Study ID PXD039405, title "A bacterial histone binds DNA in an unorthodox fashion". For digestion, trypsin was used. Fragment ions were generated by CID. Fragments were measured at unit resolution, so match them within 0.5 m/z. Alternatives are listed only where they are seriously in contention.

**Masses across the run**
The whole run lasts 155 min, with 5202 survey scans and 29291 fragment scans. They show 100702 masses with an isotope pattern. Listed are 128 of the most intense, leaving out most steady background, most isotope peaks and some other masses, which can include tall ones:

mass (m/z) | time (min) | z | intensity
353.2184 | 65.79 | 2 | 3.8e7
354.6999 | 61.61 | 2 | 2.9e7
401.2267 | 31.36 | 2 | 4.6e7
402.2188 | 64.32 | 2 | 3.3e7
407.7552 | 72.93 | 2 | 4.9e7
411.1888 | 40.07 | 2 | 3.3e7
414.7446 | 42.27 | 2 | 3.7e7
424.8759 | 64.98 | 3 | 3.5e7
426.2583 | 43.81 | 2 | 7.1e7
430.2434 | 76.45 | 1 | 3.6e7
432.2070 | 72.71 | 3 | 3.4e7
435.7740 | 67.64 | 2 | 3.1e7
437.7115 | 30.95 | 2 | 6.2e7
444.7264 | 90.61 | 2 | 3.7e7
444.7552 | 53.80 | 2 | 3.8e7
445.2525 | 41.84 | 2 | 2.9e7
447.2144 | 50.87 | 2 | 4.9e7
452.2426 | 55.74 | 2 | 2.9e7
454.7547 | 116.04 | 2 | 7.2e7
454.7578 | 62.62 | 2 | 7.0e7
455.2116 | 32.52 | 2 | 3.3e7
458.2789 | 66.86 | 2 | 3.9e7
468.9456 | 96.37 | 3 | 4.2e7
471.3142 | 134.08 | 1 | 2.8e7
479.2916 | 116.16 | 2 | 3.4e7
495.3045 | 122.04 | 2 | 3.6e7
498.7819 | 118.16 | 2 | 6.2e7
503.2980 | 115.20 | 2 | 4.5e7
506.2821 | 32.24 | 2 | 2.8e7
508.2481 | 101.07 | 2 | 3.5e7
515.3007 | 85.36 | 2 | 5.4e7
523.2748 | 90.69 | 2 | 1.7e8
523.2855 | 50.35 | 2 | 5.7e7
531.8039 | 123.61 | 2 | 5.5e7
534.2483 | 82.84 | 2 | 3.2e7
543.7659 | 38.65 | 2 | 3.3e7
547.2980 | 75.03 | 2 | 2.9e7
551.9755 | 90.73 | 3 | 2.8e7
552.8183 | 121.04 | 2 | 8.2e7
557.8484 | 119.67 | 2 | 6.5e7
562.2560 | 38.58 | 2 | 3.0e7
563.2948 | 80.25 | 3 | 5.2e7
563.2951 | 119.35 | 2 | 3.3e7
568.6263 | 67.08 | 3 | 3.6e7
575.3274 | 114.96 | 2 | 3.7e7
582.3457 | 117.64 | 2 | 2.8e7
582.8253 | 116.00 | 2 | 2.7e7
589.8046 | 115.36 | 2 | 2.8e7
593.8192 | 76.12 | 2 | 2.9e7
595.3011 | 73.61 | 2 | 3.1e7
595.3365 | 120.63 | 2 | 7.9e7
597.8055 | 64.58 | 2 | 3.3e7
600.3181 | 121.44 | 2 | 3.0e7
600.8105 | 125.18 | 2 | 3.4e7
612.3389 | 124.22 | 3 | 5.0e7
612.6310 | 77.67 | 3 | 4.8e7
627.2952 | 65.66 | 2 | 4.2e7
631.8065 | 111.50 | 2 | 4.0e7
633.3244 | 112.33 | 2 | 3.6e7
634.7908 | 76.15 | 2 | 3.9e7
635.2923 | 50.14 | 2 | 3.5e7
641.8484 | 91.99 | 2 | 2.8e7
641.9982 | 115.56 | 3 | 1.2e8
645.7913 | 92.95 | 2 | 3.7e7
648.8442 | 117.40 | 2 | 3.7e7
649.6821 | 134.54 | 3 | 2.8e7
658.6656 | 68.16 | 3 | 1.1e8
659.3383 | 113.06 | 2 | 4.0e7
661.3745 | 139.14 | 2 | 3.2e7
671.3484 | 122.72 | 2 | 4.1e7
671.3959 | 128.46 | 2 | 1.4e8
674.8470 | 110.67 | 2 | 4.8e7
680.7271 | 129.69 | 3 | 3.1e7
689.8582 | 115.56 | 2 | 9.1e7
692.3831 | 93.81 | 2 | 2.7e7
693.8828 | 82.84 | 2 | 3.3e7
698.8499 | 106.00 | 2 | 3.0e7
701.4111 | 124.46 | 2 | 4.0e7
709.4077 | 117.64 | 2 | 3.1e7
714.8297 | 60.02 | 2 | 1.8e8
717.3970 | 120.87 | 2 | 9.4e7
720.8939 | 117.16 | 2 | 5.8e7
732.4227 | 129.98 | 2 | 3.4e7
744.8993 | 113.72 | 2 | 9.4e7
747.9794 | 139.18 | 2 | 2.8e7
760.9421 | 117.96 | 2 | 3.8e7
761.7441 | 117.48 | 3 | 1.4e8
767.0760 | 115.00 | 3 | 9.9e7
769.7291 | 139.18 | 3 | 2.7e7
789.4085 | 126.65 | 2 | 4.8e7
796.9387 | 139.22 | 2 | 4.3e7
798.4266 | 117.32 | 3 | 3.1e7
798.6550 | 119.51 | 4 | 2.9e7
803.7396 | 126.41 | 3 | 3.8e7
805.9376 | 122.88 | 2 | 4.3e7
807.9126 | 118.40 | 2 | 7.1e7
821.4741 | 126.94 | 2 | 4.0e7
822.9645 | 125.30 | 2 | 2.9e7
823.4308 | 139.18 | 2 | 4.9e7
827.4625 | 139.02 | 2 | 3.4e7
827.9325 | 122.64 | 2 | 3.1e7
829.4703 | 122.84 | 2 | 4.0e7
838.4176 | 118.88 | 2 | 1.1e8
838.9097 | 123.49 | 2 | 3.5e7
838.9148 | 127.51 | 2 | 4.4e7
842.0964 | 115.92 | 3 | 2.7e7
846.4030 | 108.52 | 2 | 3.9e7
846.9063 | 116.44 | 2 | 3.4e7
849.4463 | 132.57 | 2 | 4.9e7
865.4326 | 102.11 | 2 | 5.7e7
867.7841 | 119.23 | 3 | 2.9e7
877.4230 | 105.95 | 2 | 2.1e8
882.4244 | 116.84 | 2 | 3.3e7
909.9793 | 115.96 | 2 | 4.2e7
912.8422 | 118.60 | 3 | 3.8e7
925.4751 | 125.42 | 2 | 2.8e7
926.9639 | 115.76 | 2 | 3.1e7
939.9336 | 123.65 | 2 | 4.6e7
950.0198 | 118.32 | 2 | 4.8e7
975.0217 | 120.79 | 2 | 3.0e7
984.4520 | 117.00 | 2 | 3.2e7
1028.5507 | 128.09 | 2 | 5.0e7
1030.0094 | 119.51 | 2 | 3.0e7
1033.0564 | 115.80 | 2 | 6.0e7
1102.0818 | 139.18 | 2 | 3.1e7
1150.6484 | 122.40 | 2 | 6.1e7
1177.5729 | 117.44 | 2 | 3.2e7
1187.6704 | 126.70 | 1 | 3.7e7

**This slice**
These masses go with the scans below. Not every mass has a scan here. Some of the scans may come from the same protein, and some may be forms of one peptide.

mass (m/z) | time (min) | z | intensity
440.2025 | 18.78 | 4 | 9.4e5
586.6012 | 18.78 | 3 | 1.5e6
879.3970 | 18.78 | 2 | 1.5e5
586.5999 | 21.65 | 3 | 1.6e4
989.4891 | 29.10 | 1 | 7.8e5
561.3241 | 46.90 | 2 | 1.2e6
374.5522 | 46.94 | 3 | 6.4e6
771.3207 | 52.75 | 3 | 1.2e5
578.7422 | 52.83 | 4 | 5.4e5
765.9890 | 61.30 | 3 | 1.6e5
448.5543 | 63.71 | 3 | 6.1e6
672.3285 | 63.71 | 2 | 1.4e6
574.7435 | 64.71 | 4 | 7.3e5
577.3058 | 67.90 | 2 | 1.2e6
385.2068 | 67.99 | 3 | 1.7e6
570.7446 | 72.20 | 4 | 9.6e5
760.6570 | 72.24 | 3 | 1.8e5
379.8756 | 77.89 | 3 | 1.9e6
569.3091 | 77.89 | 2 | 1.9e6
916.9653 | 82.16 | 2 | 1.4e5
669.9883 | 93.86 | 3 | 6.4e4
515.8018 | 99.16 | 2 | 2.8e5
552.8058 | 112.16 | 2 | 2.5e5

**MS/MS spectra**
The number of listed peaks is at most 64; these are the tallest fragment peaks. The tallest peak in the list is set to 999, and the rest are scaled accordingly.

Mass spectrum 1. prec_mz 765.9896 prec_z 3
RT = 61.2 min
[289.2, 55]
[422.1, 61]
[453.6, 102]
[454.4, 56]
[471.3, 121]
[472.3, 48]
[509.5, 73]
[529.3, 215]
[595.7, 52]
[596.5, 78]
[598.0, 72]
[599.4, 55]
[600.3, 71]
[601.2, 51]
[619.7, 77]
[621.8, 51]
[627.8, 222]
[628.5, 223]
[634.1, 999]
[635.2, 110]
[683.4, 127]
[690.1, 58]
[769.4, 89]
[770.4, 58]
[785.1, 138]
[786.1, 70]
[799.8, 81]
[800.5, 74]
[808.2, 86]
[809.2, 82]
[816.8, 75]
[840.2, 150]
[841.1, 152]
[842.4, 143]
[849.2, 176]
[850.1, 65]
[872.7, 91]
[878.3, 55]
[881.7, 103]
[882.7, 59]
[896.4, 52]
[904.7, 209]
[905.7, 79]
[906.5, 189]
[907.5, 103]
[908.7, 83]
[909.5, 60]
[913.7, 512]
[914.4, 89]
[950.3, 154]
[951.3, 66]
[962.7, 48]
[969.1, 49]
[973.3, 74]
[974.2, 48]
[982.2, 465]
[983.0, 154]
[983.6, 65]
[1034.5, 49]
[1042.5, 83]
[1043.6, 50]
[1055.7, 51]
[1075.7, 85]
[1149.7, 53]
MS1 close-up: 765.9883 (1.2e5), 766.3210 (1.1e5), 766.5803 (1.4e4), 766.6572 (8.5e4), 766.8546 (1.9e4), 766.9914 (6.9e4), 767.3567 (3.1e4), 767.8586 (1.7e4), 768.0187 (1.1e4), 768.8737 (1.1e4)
Match: WFHEQANEGYQHASMM[+15.9949]GEK, probability 55% / WFHEQANEGYQHASM[+15.9949]MGEK, probability 45%
Annotation for the leading candidate:
| m/z | ion |
|---|---|
| 471.3 | b3 |
| 472.3 | b3 M+1 |
| 599.4 | y10^2 |
| 600.3 | b4 |
| 627.8 | y11^2 |
| 683.4 | y12-18^2 |
| 769.4 | y7 |
| 770.4 | y7 M+1 |
| 785.1 | y14^2 |
| 799.8 | b13^2 |
| 849.2 | y15^2 |
| 896.4 | b7-17 |
| 904.7 | y16-18^2 |
| 906.5 | y8 |
| 907.5 | y8 M+1 |
| 913.7 | y16^2 |
| 982.2 | y17^2 |
| 1034.5 | y9 |
| 1042.5 | b8 |
| 1043.6 | b8 M+1 |
| 1055.7 | y18^2 |
| 1075.7 | b18^2 |

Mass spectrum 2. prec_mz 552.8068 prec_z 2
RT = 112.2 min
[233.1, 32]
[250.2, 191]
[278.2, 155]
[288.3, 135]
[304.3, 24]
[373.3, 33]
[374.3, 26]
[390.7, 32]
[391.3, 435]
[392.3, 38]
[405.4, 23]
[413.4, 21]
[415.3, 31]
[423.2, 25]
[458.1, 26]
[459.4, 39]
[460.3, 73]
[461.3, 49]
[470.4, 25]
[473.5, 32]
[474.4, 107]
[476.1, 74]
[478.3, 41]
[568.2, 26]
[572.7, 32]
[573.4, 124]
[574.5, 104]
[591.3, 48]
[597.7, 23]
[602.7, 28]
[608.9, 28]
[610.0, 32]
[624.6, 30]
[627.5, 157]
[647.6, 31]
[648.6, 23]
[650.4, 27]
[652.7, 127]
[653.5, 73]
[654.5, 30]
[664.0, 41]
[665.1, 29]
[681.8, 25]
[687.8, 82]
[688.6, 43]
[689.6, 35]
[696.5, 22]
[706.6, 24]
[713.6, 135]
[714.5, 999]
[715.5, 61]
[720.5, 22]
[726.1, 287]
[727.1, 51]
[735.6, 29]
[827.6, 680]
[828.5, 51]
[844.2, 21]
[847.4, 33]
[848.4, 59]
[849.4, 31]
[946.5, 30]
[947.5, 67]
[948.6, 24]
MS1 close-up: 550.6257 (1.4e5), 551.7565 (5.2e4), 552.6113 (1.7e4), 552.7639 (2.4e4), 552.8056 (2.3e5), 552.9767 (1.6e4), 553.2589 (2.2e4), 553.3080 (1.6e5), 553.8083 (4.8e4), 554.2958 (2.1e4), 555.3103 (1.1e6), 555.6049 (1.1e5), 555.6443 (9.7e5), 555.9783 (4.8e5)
Match: NYISLPELR, probability 99%
Annotation:
| m/z | ion |
|---|---|
| 250.2 | a2 |
| 278.2 | b2 |
| 288.3 | y2 |
| 373.3 | b3-18 |
| 391.3 | b3 |
| 392.3 | b3 M+1 |
| 460.3 | b4-18 |
| 478.3 | b4 |
| 573.4 | b5-18 |
| 591.3 | b5 |
| 627.5 | y5 |
| 696.5 | y6-18 |
| 714.5 | y6 |
| 715.5 | y6 M+1 |
| 827.6 | y7 |
| 828.5 | y7 M+1 |

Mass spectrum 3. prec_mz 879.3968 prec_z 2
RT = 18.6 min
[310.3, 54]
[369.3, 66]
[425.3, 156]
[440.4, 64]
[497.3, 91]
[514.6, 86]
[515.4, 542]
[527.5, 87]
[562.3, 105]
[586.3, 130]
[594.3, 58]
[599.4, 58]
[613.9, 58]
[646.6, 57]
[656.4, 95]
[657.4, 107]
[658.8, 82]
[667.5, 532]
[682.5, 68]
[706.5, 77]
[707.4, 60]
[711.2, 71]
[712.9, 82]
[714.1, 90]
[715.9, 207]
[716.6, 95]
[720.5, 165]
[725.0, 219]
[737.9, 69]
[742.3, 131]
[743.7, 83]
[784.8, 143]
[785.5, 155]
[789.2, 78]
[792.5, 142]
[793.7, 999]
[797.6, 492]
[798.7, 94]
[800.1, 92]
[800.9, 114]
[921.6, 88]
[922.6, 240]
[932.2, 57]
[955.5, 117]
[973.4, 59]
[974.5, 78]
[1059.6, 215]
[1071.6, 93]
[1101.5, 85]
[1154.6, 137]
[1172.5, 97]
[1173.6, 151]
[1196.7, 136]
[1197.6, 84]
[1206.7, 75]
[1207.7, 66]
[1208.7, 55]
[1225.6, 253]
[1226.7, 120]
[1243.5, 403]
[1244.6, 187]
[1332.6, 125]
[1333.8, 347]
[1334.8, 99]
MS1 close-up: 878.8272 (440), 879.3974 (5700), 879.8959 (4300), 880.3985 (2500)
Match: GDHDHHHHQAAPAAEK, probability 99%
Annotation:
| m/z | ion |
|---|---|
| 310.3 | b3 |
| 425.3 | b4 |
| 497.3 | y5-18 |
| 515.4 | y5 |
| 562.3 | b5 |
| 586.3 | y6 |
| 657.4 | y7 |
| 667.5 | y12^2 |
| 706.5 | b13^2 |
| 725.0 | y13^2 |
| 785.5 | y8 |
| 793.7 | y14^2 |
| 797.6 | b15-18^2 |
| 922.6 | y9 |
| 955.5 | b8-18 |
| 973.4 | b8 |
| 1059.6 | y10 |
| 1101.5 | b9 |
| 1154.6 | b10-18 |
| 1172.5 | b10 |
| 1196.7 | y11 |
| 1197.6 | y11 M+1 |
| 1225.6 | b11-18 |
| 1226.7 | b11-18 M+1 |
| 1243.5 | b11 |
| 1244.6 | b11 M+1 |
| 1333.8 | y12 |
| 1334.8 | y12 M+1 |

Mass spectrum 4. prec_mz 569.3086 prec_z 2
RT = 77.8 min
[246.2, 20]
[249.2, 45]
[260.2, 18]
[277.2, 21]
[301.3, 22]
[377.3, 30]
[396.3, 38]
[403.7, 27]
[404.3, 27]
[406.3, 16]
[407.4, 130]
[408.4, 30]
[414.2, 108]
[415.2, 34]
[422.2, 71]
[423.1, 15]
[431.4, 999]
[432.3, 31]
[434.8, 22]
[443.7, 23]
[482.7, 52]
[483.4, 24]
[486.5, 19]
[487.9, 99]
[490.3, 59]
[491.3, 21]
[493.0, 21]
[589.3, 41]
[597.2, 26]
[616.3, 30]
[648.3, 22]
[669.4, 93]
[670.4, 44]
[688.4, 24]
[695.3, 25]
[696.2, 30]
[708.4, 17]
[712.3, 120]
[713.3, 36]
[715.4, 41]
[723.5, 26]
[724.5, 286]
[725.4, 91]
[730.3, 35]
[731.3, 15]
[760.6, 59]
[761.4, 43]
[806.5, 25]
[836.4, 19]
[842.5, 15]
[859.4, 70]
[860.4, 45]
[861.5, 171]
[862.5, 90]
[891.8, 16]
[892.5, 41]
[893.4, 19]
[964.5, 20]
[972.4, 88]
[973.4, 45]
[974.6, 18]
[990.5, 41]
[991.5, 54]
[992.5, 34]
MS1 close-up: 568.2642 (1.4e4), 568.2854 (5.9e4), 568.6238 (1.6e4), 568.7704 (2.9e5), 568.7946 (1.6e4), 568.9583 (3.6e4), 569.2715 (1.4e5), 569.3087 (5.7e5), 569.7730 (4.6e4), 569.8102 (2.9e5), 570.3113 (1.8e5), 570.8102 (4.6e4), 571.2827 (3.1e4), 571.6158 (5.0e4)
Match: YLHYALMVK, probability 99%
Annotation:
| m/z | ion |
|---|---|
| 246.2 | y2 |
| 249.2 | a2 |
| 277.2 | b2 |
| 377.3 | y3 |
| 396.3 | b3-18 |
| 414.2 | b3 |
| 415.2 | b3 M+1 |
| 431.4 | y7^2 |
| 487.9 | y8^2 |
| 490.3 | y4 |
| 491.3 | y4 M+1 |
| 648.3 | b5 |
| 724.5 | y6 |
| 725.4 | y6 M+1 |
| 761.4 | b6 |
| 861.5 | y7 |
| 862.5 | y7 M+1 |
| 892.5 | b7 |
| 893.4 | b7 M+1 |
| 991.5 | b8 |
| 992.5 | b8 M+1 |

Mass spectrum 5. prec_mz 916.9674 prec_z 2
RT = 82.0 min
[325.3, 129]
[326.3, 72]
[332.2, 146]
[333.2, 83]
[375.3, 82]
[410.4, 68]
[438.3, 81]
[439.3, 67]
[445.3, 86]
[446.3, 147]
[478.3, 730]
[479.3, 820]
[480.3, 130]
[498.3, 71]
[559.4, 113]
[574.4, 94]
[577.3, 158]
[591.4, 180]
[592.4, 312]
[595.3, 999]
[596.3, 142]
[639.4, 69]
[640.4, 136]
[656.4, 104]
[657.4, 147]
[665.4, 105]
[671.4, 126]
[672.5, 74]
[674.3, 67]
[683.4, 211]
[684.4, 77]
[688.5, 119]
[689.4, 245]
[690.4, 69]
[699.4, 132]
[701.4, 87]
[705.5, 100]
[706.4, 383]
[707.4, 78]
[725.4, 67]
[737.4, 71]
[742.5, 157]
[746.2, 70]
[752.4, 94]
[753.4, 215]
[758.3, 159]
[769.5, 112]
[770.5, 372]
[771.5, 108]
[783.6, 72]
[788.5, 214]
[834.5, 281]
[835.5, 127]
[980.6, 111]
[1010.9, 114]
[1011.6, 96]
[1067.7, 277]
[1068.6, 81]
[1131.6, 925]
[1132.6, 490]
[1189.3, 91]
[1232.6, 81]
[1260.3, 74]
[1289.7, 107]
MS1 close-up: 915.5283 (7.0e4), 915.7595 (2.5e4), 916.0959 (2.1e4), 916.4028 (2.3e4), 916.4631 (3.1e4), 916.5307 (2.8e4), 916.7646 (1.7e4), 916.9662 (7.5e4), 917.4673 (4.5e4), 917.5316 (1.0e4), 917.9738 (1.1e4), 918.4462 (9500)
Match: unidentified

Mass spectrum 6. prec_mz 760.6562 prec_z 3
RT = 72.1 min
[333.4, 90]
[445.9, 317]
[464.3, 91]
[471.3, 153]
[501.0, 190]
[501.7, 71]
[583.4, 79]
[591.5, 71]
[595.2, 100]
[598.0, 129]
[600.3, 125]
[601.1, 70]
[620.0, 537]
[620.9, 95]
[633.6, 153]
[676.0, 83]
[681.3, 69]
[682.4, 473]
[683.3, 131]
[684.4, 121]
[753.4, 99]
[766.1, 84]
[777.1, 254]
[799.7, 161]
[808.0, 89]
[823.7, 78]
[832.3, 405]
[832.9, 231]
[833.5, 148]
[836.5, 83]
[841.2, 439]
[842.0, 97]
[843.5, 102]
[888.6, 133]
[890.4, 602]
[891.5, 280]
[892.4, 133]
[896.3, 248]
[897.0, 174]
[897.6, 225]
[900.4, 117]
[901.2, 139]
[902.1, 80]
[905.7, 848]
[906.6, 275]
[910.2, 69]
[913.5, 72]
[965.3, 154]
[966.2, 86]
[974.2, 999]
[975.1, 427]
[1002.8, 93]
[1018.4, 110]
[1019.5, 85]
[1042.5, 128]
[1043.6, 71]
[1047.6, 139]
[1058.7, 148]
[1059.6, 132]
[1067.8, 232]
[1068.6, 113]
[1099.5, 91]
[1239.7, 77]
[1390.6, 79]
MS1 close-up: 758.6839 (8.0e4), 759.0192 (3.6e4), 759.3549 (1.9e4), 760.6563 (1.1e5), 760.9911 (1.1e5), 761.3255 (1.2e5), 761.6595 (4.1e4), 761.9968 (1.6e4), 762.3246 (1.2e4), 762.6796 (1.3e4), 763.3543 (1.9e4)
Match: WFHEQANEGYQHASMMGEK, probability 99%
Annotation:
| m/z | ion |
|---|---|
| 333.4 | y3 |
| 445.9 | y8^2 |
| 464.3 | y4 |
| 471.3 | b3 |
| 591.5 | y10^2 |
| 595.2 | y5 |
| 600.3 | b4 |
| 620.0 | y11^2 |
| 682.4 | y6 |
| 683.3 | y6 M+1 |
| 753.4 | y7 |
| 777.1 | y14^2 |
| 841.2 | y15^2 |
| 843.5 | b14^2 |
| 890.4 | y8 |
| 891.5 | y8 M+1 |
| 905.7 | y16^2 |
| 913.5 | b7 |
| 974.2 | y17^2 |
| 1018.4 | y9 |
| 1019.5 | y9 M+1 |
| 1042.5 | b8 |
| 1043.6 | b8 M+1 |
| 1047.6 | y18^2 |
| 1058.7 | b18-18^2 |
| 1067.8 | b18^2 |
| 1099.5 | b9 |
| 1390.6 | b11 |

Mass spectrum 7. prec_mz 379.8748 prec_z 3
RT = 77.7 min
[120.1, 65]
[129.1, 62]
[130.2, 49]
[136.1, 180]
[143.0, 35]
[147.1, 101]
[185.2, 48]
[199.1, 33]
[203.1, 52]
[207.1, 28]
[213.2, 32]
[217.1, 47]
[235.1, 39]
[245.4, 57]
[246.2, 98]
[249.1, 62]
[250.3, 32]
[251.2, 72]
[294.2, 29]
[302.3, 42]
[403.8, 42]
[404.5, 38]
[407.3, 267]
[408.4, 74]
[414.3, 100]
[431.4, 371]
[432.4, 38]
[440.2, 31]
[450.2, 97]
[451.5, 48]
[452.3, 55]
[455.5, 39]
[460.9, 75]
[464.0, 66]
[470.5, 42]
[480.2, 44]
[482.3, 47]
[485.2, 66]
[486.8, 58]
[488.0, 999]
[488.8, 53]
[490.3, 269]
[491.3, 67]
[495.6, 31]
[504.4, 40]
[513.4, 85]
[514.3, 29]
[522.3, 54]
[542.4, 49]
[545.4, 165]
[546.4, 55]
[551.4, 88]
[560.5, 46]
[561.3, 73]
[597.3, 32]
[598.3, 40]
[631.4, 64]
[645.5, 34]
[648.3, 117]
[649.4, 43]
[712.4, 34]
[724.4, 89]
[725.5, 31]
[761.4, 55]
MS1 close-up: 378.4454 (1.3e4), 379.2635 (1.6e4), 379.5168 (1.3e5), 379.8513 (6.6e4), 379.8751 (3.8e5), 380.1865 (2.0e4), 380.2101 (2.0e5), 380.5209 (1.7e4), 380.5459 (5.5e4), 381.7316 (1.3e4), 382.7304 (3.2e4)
Same neutral mass as scan 4, in a different charge state and at about the same time. Shared peaks include that scan's b3, b5, b6, y2, y4, y6, y7^2 and y8^2.
Match: YLHYALMVK, probability 99%
Annotation:
| m/z | ion |
|---|---|
| 129.1 | y1-18 |
| 136.1 | immonium Y |
| 147.1 | y1 |
| 246.2 | y2 |
| 249.1 | a2 |
| 414.3 | b3 |
| 431.4 | y7^2 |
| 488.0 | y8^2 |
| 490.3 | y4 |
| 491.3 | y4 M+1 |
| 561.3 | y5 |
| 648.3 | b5 |
| 649.4 | b5 M+1 |
| 724.4 | y6 |
| 725.5 | y6 M+1 |
| 761.4 | b6 |

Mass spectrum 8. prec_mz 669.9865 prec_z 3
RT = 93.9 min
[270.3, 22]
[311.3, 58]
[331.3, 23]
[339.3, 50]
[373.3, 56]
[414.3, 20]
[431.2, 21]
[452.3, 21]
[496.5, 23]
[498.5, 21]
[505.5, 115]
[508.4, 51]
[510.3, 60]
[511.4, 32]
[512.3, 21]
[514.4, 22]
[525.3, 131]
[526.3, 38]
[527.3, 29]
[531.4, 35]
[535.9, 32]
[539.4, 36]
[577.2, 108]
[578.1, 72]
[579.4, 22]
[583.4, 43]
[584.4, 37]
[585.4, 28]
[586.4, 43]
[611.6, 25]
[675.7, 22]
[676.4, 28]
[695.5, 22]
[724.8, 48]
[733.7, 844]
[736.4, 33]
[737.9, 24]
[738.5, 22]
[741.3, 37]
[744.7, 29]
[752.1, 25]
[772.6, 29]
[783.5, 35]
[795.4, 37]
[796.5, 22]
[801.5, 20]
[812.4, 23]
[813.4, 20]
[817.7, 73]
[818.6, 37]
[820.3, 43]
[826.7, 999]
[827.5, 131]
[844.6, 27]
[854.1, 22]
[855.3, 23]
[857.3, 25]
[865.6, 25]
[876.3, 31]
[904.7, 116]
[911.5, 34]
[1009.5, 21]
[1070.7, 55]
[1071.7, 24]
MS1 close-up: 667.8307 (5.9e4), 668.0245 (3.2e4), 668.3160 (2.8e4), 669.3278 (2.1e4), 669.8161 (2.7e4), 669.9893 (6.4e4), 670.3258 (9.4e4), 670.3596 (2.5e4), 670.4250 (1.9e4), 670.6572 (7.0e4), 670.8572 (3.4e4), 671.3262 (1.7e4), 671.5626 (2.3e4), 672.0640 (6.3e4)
Match: unassigned

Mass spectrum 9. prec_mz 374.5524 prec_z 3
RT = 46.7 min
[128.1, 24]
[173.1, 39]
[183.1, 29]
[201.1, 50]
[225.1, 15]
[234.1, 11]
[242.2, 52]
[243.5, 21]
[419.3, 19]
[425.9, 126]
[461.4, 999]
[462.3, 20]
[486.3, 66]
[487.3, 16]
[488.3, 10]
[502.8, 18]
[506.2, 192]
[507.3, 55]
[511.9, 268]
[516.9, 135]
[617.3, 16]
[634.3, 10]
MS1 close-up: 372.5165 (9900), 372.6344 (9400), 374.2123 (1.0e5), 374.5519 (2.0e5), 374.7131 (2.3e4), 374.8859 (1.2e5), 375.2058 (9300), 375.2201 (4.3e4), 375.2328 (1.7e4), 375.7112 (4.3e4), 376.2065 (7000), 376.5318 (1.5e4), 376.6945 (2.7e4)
Match: VTALGGHPTLR, probability 90%
Annotation:
| m/z | ion |
|---|---|
| 173.1 | a2 |
| 183.1 | b2-18 |
| 201.1 | b2 |
| 243.5 | y4^2 |
| 425.9 | y8^2 |
| 461.4 | y9^2 |
| 486.3 | y4 |
| 487.3 | y4 M+1 |
| 511.9 | y10^2 |

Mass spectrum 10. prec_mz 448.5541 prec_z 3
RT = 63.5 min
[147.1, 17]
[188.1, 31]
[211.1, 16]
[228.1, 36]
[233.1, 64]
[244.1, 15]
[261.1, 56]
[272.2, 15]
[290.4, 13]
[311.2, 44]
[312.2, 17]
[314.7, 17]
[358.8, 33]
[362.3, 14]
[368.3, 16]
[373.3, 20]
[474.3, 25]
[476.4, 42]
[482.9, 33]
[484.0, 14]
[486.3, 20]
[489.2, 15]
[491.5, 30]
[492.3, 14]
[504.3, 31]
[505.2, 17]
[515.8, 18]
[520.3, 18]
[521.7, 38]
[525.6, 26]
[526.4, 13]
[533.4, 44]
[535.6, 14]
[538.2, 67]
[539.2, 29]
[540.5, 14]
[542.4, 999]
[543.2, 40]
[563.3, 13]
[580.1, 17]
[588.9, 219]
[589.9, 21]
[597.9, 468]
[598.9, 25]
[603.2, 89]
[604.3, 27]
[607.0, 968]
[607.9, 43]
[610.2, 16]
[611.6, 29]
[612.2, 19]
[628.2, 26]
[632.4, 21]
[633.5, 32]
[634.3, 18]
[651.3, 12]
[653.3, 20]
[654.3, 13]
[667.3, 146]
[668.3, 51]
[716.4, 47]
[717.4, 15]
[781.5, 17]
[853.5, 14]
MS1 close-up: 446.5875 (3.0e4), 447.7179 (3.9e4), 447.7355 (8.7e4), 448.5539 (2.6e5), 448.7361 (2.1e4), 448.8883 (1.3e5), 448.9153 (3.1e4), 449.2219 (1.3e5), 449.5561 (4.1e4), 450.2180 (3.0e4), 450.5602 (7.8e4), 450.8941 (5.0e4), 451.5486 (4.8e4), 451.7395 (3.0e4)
Match: METEHIEEVVK, probability 99%
Annotation:
| m/z | ion |
|---|---|
| 233.1 | a2 |
| 261.1 | b2 |
| 358.8 | y6^2 |
| 474.3 | y4 |
| 542.4 | y9^2 |
| 597.9 | y10-18^2 |
| 603.2 | y5 |
| 604.3 | y5 M+1 |
| 607.0 | y10^2 |
| 628.2 | b5 |
| 716.4 | y6 |
| 717.4 | y6 M+1 |

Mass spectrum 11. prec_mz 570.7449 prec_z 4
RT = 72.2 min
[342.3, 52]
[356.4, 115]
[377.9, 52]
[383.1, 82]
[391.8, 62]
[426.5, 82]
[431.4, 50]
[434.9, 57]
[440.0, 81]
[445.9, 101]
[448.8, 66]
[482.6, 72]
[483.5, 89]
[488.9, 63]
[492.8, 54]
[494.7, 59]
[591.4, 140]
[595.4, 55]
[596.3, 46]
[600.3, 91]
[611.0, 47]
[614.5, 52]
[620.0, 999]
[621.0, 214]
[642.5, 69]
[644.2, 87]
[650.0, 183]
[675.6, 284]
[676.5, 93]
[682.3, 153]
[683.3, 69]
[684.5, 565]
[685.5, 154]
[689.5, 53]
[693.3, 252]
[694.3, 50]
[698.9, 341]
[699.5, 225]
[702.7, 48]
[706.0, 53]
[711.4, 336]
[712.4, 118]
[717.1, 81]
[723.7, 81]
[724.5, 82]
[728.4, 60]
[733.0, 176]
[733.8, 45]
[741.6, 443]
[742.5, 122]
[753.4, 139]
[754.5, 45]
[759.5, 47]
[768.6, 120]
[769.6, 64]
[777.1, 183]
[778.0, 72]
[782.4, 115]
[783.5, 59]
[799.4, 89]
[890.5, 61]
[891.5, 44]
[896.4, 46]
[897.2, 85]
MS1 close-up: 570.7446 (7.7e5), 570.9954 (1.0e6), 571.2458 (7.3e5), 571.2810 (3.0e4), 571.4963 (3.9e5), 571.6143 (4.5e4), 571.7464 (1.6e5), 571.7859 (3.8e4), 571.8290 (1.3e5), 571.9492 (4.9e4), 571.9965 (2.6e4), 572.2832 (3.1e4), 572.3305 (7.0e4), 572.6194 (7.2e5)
The same neutral mass as scan 6, in a different charge state and at about the same time. Shared peaks include scan 6's y5, y6, y7, y8, y8^2, y10^2, y11^2 and y14^2.
Match: WFHEQANEGYQHASMMGEK, probability 99%
Annotation:
| m/z | ion |
|---|---|
| 445.9 | y8^2 |
| 591.4 | y10^2 |
| 595.4 | y5 |
| 600.3 | b4 |
| 620.0 | y11^2 |
| 650.0 | y17^3 or b16^3 |
| 682.3 | y6 |
| 683.3 | y6 M+1 |
| 684.5 | y12^2 |
| 698.9 | y18^3 |
| 711.4 | b5-17 |
| 712.4 | b5-17 M+1 |
| 728.4 | b5 |
| 741.6 | y13^2 |
| 753.4 | y7 |
| 754.5 | y7 M+1 |
| 777.1 | y14^2 |
| 782.4 | b6-17 |
| 783.5 | b6-17 M+1 |
| 799.4 | b6 |
| 890.5 | y8 |
| 891.5 | y8 M+1 |

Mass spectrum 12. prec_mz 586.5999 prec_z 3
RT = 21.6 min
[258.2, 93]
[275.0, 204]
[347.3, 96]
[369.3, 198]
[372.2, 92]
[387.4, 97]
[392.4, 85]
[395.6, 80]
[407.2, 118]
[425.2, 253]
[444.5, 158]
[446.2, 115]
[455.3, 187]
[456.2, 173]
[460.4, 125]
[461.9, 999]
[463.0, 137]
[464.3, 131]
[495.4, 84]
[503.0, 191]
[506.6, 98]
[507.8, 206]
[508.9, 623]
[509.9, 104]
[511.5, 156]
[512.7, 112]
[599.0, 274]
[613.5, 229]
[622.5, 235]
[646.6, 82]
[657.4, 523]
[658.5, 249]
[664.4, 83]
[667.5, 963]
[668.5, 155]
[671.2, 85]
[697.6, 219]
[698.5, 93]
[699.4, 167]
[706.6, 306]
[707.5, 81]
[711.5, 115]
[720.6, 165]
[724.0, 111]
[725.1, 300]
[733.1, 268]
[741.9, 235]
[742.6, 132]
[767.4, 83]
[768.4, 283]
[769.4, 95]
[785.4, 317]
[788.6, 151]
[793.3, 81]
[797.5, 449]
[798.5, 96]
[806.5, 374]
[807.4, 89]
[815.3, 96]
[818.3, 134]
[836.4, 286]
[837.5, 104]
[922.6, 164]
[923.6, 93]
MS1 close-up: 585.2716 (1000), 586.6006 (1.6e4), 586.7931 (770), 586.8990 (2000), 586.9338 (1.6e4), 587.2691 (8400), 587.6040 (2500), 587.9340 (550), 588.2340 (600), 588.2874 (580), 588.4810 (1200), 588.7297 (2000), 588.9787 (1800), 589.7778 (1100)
Same neutral mass as scan 3, in a different charge state, but 3 min later. Shared peaks include scan 3's b4, b13^2, y7, y8, y9, y12^2 and y13^2.
Match: GDHDHHHHQAAPAAEK, probability 99%
Annotation:
| m/z | ion |
|---|---|
| 258.2 | y2-18 or y5^2 |
| 347.3 | y3 |
| 425.2 | b4 |
| 461.9 | y9^2 |
| 599.0 | y11^2 |
| 622.5 | b11^2 |
| 657.4 | y7 |
| 658.5 | y7 M+1 |
| 667.5 | y12^2 |
| 699.4 | b6 |
| 706.6 | b13^2 |
| 725.1 | y13^2 |
| 741.9 | b14^2 |
| 785.4 | y8 |
| 797.5 | b15-18^2 |
| 806.5 | b15^2 |
| 818.3 | b7-18 |
| 836.4 | b7 |
| 837.5 | b7 M+1 |
| 922.6 | y9 |
| 923.6 | y9 M+1 |

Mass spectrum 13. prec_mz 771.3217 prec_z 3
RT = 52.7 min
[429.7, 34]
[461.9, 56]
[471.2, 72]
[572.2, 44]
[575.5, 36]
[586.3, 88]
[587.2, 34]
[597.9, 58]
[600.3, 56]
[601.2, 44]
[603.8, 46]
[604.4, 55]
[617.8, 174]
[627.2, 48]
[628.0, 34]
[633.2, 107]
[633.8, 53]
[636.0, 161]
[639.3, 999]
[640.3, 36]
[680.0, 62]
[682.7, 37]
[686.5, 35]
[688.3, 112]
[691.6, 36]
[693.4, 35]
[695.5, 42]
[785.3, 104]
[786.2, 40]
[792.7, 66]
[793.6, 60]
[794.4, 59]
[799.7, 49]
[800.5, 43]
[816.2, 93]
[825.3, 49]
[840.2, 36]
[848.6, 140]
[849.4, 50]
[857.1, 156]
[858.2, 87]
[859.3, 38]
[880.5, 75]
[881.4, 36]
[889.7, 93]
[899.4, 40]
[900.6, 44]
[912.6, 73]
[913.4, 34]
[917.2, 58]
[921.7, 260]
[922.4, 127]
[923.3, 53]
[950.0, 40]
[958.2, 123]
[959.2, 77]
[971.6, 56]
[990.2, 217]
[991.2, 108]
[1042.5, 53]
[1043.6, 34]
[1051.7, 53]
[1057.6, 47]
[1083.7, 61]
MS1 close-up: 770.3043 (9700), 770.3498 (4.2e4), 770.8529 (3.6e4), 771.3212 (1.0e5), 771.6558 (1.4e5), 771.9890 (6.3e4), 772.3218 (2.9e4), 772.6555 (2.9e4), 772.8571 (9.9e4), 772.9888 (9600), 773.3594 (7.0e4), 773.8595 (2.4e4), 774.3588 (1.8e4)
Compared with scan 11, this peptide measures about 31.99 Da heavier. The peaks in common include scan 11's b4. Moved by the same mass, divided by the ion's charge: scan 11's y7 to 785.3, y11^2 to 636.0.
Match: WFHEQANEGYQHASM[+15.9949]M[+15.9949]GEK, probability 99%
Annotation:
| m/z | ion |
|---|---|
| 471.2 | b3 |
| 600.3 | b4 |
| 636.0 | y11^2 |
| 785.3 | y7 |
| 786.2 | y7 M+1 |
| 857.1 | y15^2 |
| 921.7 | y16^2 |
| 990.2 | y17^2 |
| 1042.5 | b8 |
| 1043.6 | b8 M+1 |

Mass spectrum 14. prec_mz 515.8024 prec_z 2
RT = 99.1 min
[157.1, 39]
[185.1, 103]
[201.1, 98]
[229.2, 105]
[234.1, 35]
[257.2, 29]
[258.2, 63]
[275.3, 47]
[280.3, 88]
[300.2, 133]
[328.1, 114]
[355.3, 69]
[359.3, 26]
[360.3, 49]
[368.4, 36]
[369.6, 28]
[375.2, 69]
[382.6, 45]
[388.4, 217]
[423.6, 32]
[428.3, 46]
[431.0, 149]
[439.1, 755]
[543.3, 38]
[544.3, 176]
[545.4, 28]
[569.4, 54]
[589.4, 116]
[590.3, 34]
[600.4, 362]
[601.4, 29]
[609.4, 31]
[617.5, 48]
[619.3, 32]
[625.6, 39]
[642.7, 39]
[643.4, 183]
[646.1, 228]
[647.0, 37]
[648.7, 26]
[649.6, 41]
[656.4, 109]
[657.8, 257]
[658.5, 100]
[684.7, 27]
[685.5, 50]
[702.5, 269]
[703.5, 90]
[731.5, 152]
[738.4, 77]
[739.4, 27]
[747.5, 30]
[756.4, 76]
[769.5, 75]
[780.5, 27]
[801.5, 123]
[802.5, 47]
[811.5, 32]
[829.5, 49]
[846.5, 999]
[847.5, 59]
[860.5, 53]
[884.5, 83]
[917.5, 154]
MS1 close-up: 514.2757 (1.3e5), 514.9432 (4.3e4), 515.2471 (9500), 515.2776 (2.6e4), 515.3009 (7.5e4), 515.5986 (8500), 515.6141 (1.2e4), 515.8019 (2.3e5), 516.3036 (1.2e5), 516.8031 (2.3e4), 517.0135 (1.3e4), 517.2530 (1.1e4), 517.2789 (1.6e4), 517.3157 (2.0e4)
Match: LADMLVLQK, probability 99%
Annotation:
| m/z | ion |
|---|---|
| 157.1 | a2 |
| 185.1 | b2 |
| 257.2 | y2-18 |
| 258.2 | y2-17 |
| 275.3 | y2 |
| 300.2 | b3 |
| 388.4 | y3 |
| 544.3 | b5 |
| 545.4 | b5 M+1 |
| 600.4 | y5 |
| 601.4 | y5 M+1 |
| 643.4 | b6 |
| 731.5 | y6 |
| 738.4 | b7-18 |
| 739.4 | b7-18 M+1 |
| 756.4 | b7 |
| 829.5 | y7-17 |
| 846.5 | y7 |
| 847.5 | y7 M+1 |
| 884.5 | b8 |
| 917.5 | y8 |

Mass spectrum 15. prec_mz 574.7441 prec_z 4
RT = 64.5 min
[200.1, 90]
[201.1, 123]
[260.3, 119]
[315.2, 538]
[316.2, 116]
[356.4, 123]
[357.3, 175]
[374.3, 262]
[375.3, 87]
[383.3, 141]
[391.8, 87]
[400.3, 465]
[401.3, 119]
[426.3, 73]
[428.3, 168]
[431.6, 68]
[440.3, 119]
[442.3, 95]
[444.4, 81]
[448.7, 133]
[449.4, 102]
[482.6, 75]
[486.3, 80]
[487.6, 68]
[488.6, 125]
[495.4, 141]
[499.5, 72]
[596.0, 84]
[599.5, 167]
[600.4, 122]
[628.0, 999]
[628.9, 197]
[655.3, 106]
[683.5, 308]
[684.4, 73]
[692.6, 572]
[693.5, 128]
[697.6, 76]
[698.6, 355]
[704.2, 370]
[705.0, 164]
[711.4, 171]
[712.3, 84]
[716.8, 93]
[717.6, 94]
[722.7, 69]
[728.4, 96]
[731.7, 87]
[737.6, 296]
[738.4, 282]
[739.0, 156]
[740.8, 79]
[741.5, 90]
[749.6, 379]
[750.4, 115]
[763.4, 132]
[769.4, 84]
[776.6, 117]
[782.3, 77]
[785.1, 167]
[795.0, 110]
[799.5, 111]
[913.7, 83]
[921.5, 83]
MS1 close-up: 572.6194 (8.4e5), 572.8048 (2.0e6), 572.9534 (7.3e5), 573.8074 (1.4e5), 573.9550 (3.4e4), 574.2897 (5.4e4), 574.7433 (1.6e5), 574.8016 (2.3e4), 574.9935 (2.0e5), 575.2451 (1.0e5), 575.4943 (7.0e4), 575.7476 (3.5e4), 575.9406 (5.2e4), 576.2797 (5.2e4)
Compared with scan 13, the neutral mass is about 16.00 Da lighter. Shifted by that mass, divided by the ion's charge: scan 13's y7 to 769.4, y11^2 to 628.0, y16^2 to 913.7.
Match: WFHEQANEGYQHASMM[+15.9949]GEK, probability 55% / WFHEQANEGYQHASM[+15.9949]MGEK, probability 45%
Annotation for the leading candidate:
| m/z | ion |
|---|---|
| 400.3 | b6^2 or y10^3 |
| 599.5 | y10^2 |
| 628.0 | y11^2 |
| 683.5 | y12-18^2 |
| 692.6 | y12^2 |
| 704.2 | y18^3 |
| 728.4 | b5 |
| 749.6 | y13^2 |
| 769.4 | y7 |
| 782.3 | b6-17 |
| 785.1 | y14^2 |
| 799.5 | b6 |
| 913.7 | y16^2 |

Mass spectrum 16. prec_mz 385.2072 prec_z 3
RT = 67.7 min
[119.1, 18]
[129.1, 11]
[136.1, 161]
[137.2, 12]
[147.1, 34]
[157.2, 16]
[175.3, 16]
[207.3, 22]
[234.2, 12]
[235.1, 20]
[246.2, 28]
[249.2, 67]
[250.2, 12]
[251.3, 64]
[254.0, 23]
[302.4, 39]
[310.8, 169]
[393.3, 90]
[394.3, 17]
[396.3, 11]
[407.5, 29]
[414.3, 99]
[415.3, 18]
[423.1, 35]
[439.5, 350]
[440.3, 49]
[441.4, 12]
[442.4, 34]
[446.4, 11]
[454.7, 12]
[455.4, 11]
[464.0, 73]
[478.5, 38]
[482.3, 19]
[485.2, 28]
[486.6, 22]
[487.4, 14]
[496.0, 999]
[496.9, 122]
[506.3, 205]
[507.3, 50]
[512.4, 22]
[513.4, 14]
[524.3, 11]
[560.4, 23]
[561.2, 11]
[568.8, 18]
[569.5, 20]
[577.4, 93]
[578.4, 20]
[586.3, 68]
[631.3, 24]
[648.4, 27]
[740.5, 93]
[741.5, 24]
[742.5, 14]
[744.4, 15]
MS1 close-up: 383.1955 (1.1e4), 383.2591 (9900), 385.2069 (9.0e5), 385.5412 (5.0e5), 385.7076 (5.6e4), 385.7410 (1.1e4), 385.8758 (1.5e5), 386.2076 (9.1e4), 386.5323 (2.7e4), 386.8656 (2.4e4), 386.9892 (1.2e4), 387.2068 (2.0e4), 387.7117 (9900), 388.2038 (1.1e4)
Against scan 4, this peptide measures about 16.00 Da heavier. The peaks in common include that scan's b3, b5 and y2. Shifted by that mass, divided by the ion's charge: scan 4's y3 to 393.3, y4 to 506.3, y6 to 740.5, y7^2 to 439.5, y8^2 to 496.0.
Match: YLHYALM[+15.9949]VK, probability 99%
Annotation:
| m/z | ion |
|---|---|
| 136.1 | immonium Y |
| 147.1 | y1 |
| 246.2 | y2 |
| 249.2 | a2 |
| 393.3 | y3 |
| 394.3 | y3 M+1 |
| 414.3 | b3 |
| 415.3 | b3 M+1 |
| 439.5 | y7^2 |
| 496.0 | y8^2 |
| 506.3 | y4 |
| 507.3 | y4 M+1 |
| 577.4 | y5 or b4 |
| 648.4 | b5 |
| 740.5 | y6 |
| 741.5 | y6 M+1 |

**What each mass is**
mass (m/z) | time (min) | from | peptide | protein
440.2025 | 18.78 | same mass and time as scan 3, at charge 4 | GDHDHHHHQAAPAAEK | Probable signale peptide (Q6MK10)
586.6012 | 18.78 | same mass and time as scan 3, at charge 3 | GDHDHHHHQAAPAAEK | Probable signale peptide (Q6MK10)
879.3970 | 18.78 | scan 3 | GDHDHHHHQAAPAAEK | Probable signale peptide (Q6MK10)
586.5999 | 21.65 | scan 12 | GDHDHHHHQAAPAAEK | Probable signale peptide (Q6MK10)
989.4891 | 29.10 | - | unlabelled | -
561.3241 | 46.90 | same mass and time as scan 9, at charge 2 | VTALGGHPTLR | bfr
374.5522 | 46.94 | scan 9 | VTALGGHPTLR | bfr
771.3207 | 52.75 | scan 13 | WFHEQANEGYQHASM[+15.9949]M[+15.9949]GEK | bfr
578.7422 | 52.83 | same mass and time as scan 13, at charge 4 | WFHEQANEGYQHASM[+15.9949]M[+15.9949]GEK | bfr
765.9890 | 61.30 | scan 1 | WFHEQANEGYQHASMM[+15.9949]GEK (site uncertain) | bfr
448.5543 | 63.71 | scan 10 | METEHIEEVVK | bfr
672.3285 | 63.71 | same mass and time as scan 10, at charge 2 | METEHIEEVVK | bfr
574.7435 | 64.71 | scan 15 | WFHEQANEGYQHASMM[+15.9949]GEK (site uncertain) | bfr
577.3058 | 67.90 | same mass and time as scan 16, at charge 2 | YLHYALM[+15.9949]VK | bfr
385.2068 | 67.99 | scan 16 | YLHYALM[+15.9949]VK | bfr
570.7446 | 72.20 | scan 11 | WFHEQANEGYQHASMMGEK | bfr
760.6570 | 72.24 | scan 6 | WFHEQANEGYQHASMMGEK | bfr
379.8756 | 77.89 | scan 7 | YLHYALMVK | bfr
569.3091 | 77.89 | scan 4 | YLHYALMVK | bfr
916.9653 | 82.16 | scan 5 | unlabelled | -
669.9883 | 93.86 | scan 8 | unlabelled | -
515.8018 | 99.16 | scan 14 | LADMLVLQK | EVE domain-containing protein (Q6MNE3)
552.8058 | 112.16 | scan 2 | NYISLPELR | EVE domain-containing protein (Q6MNE3)

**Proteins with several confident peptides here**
- Scans 1, 4, 6, 7, 9, 10, 11, 13, 15 and 16: 4 peptides of Bacterioferritin (bfr, Q6MMV9). These scans cover residues 26-34, 44-73 and 126-136 of its 142 residues.
- Scans 2 and 14: 2 peptides of EVE domain-containing protein (Bd1315, Q6MNE3). These scans cover residues 108-116 and 121-129 of its 152 residues.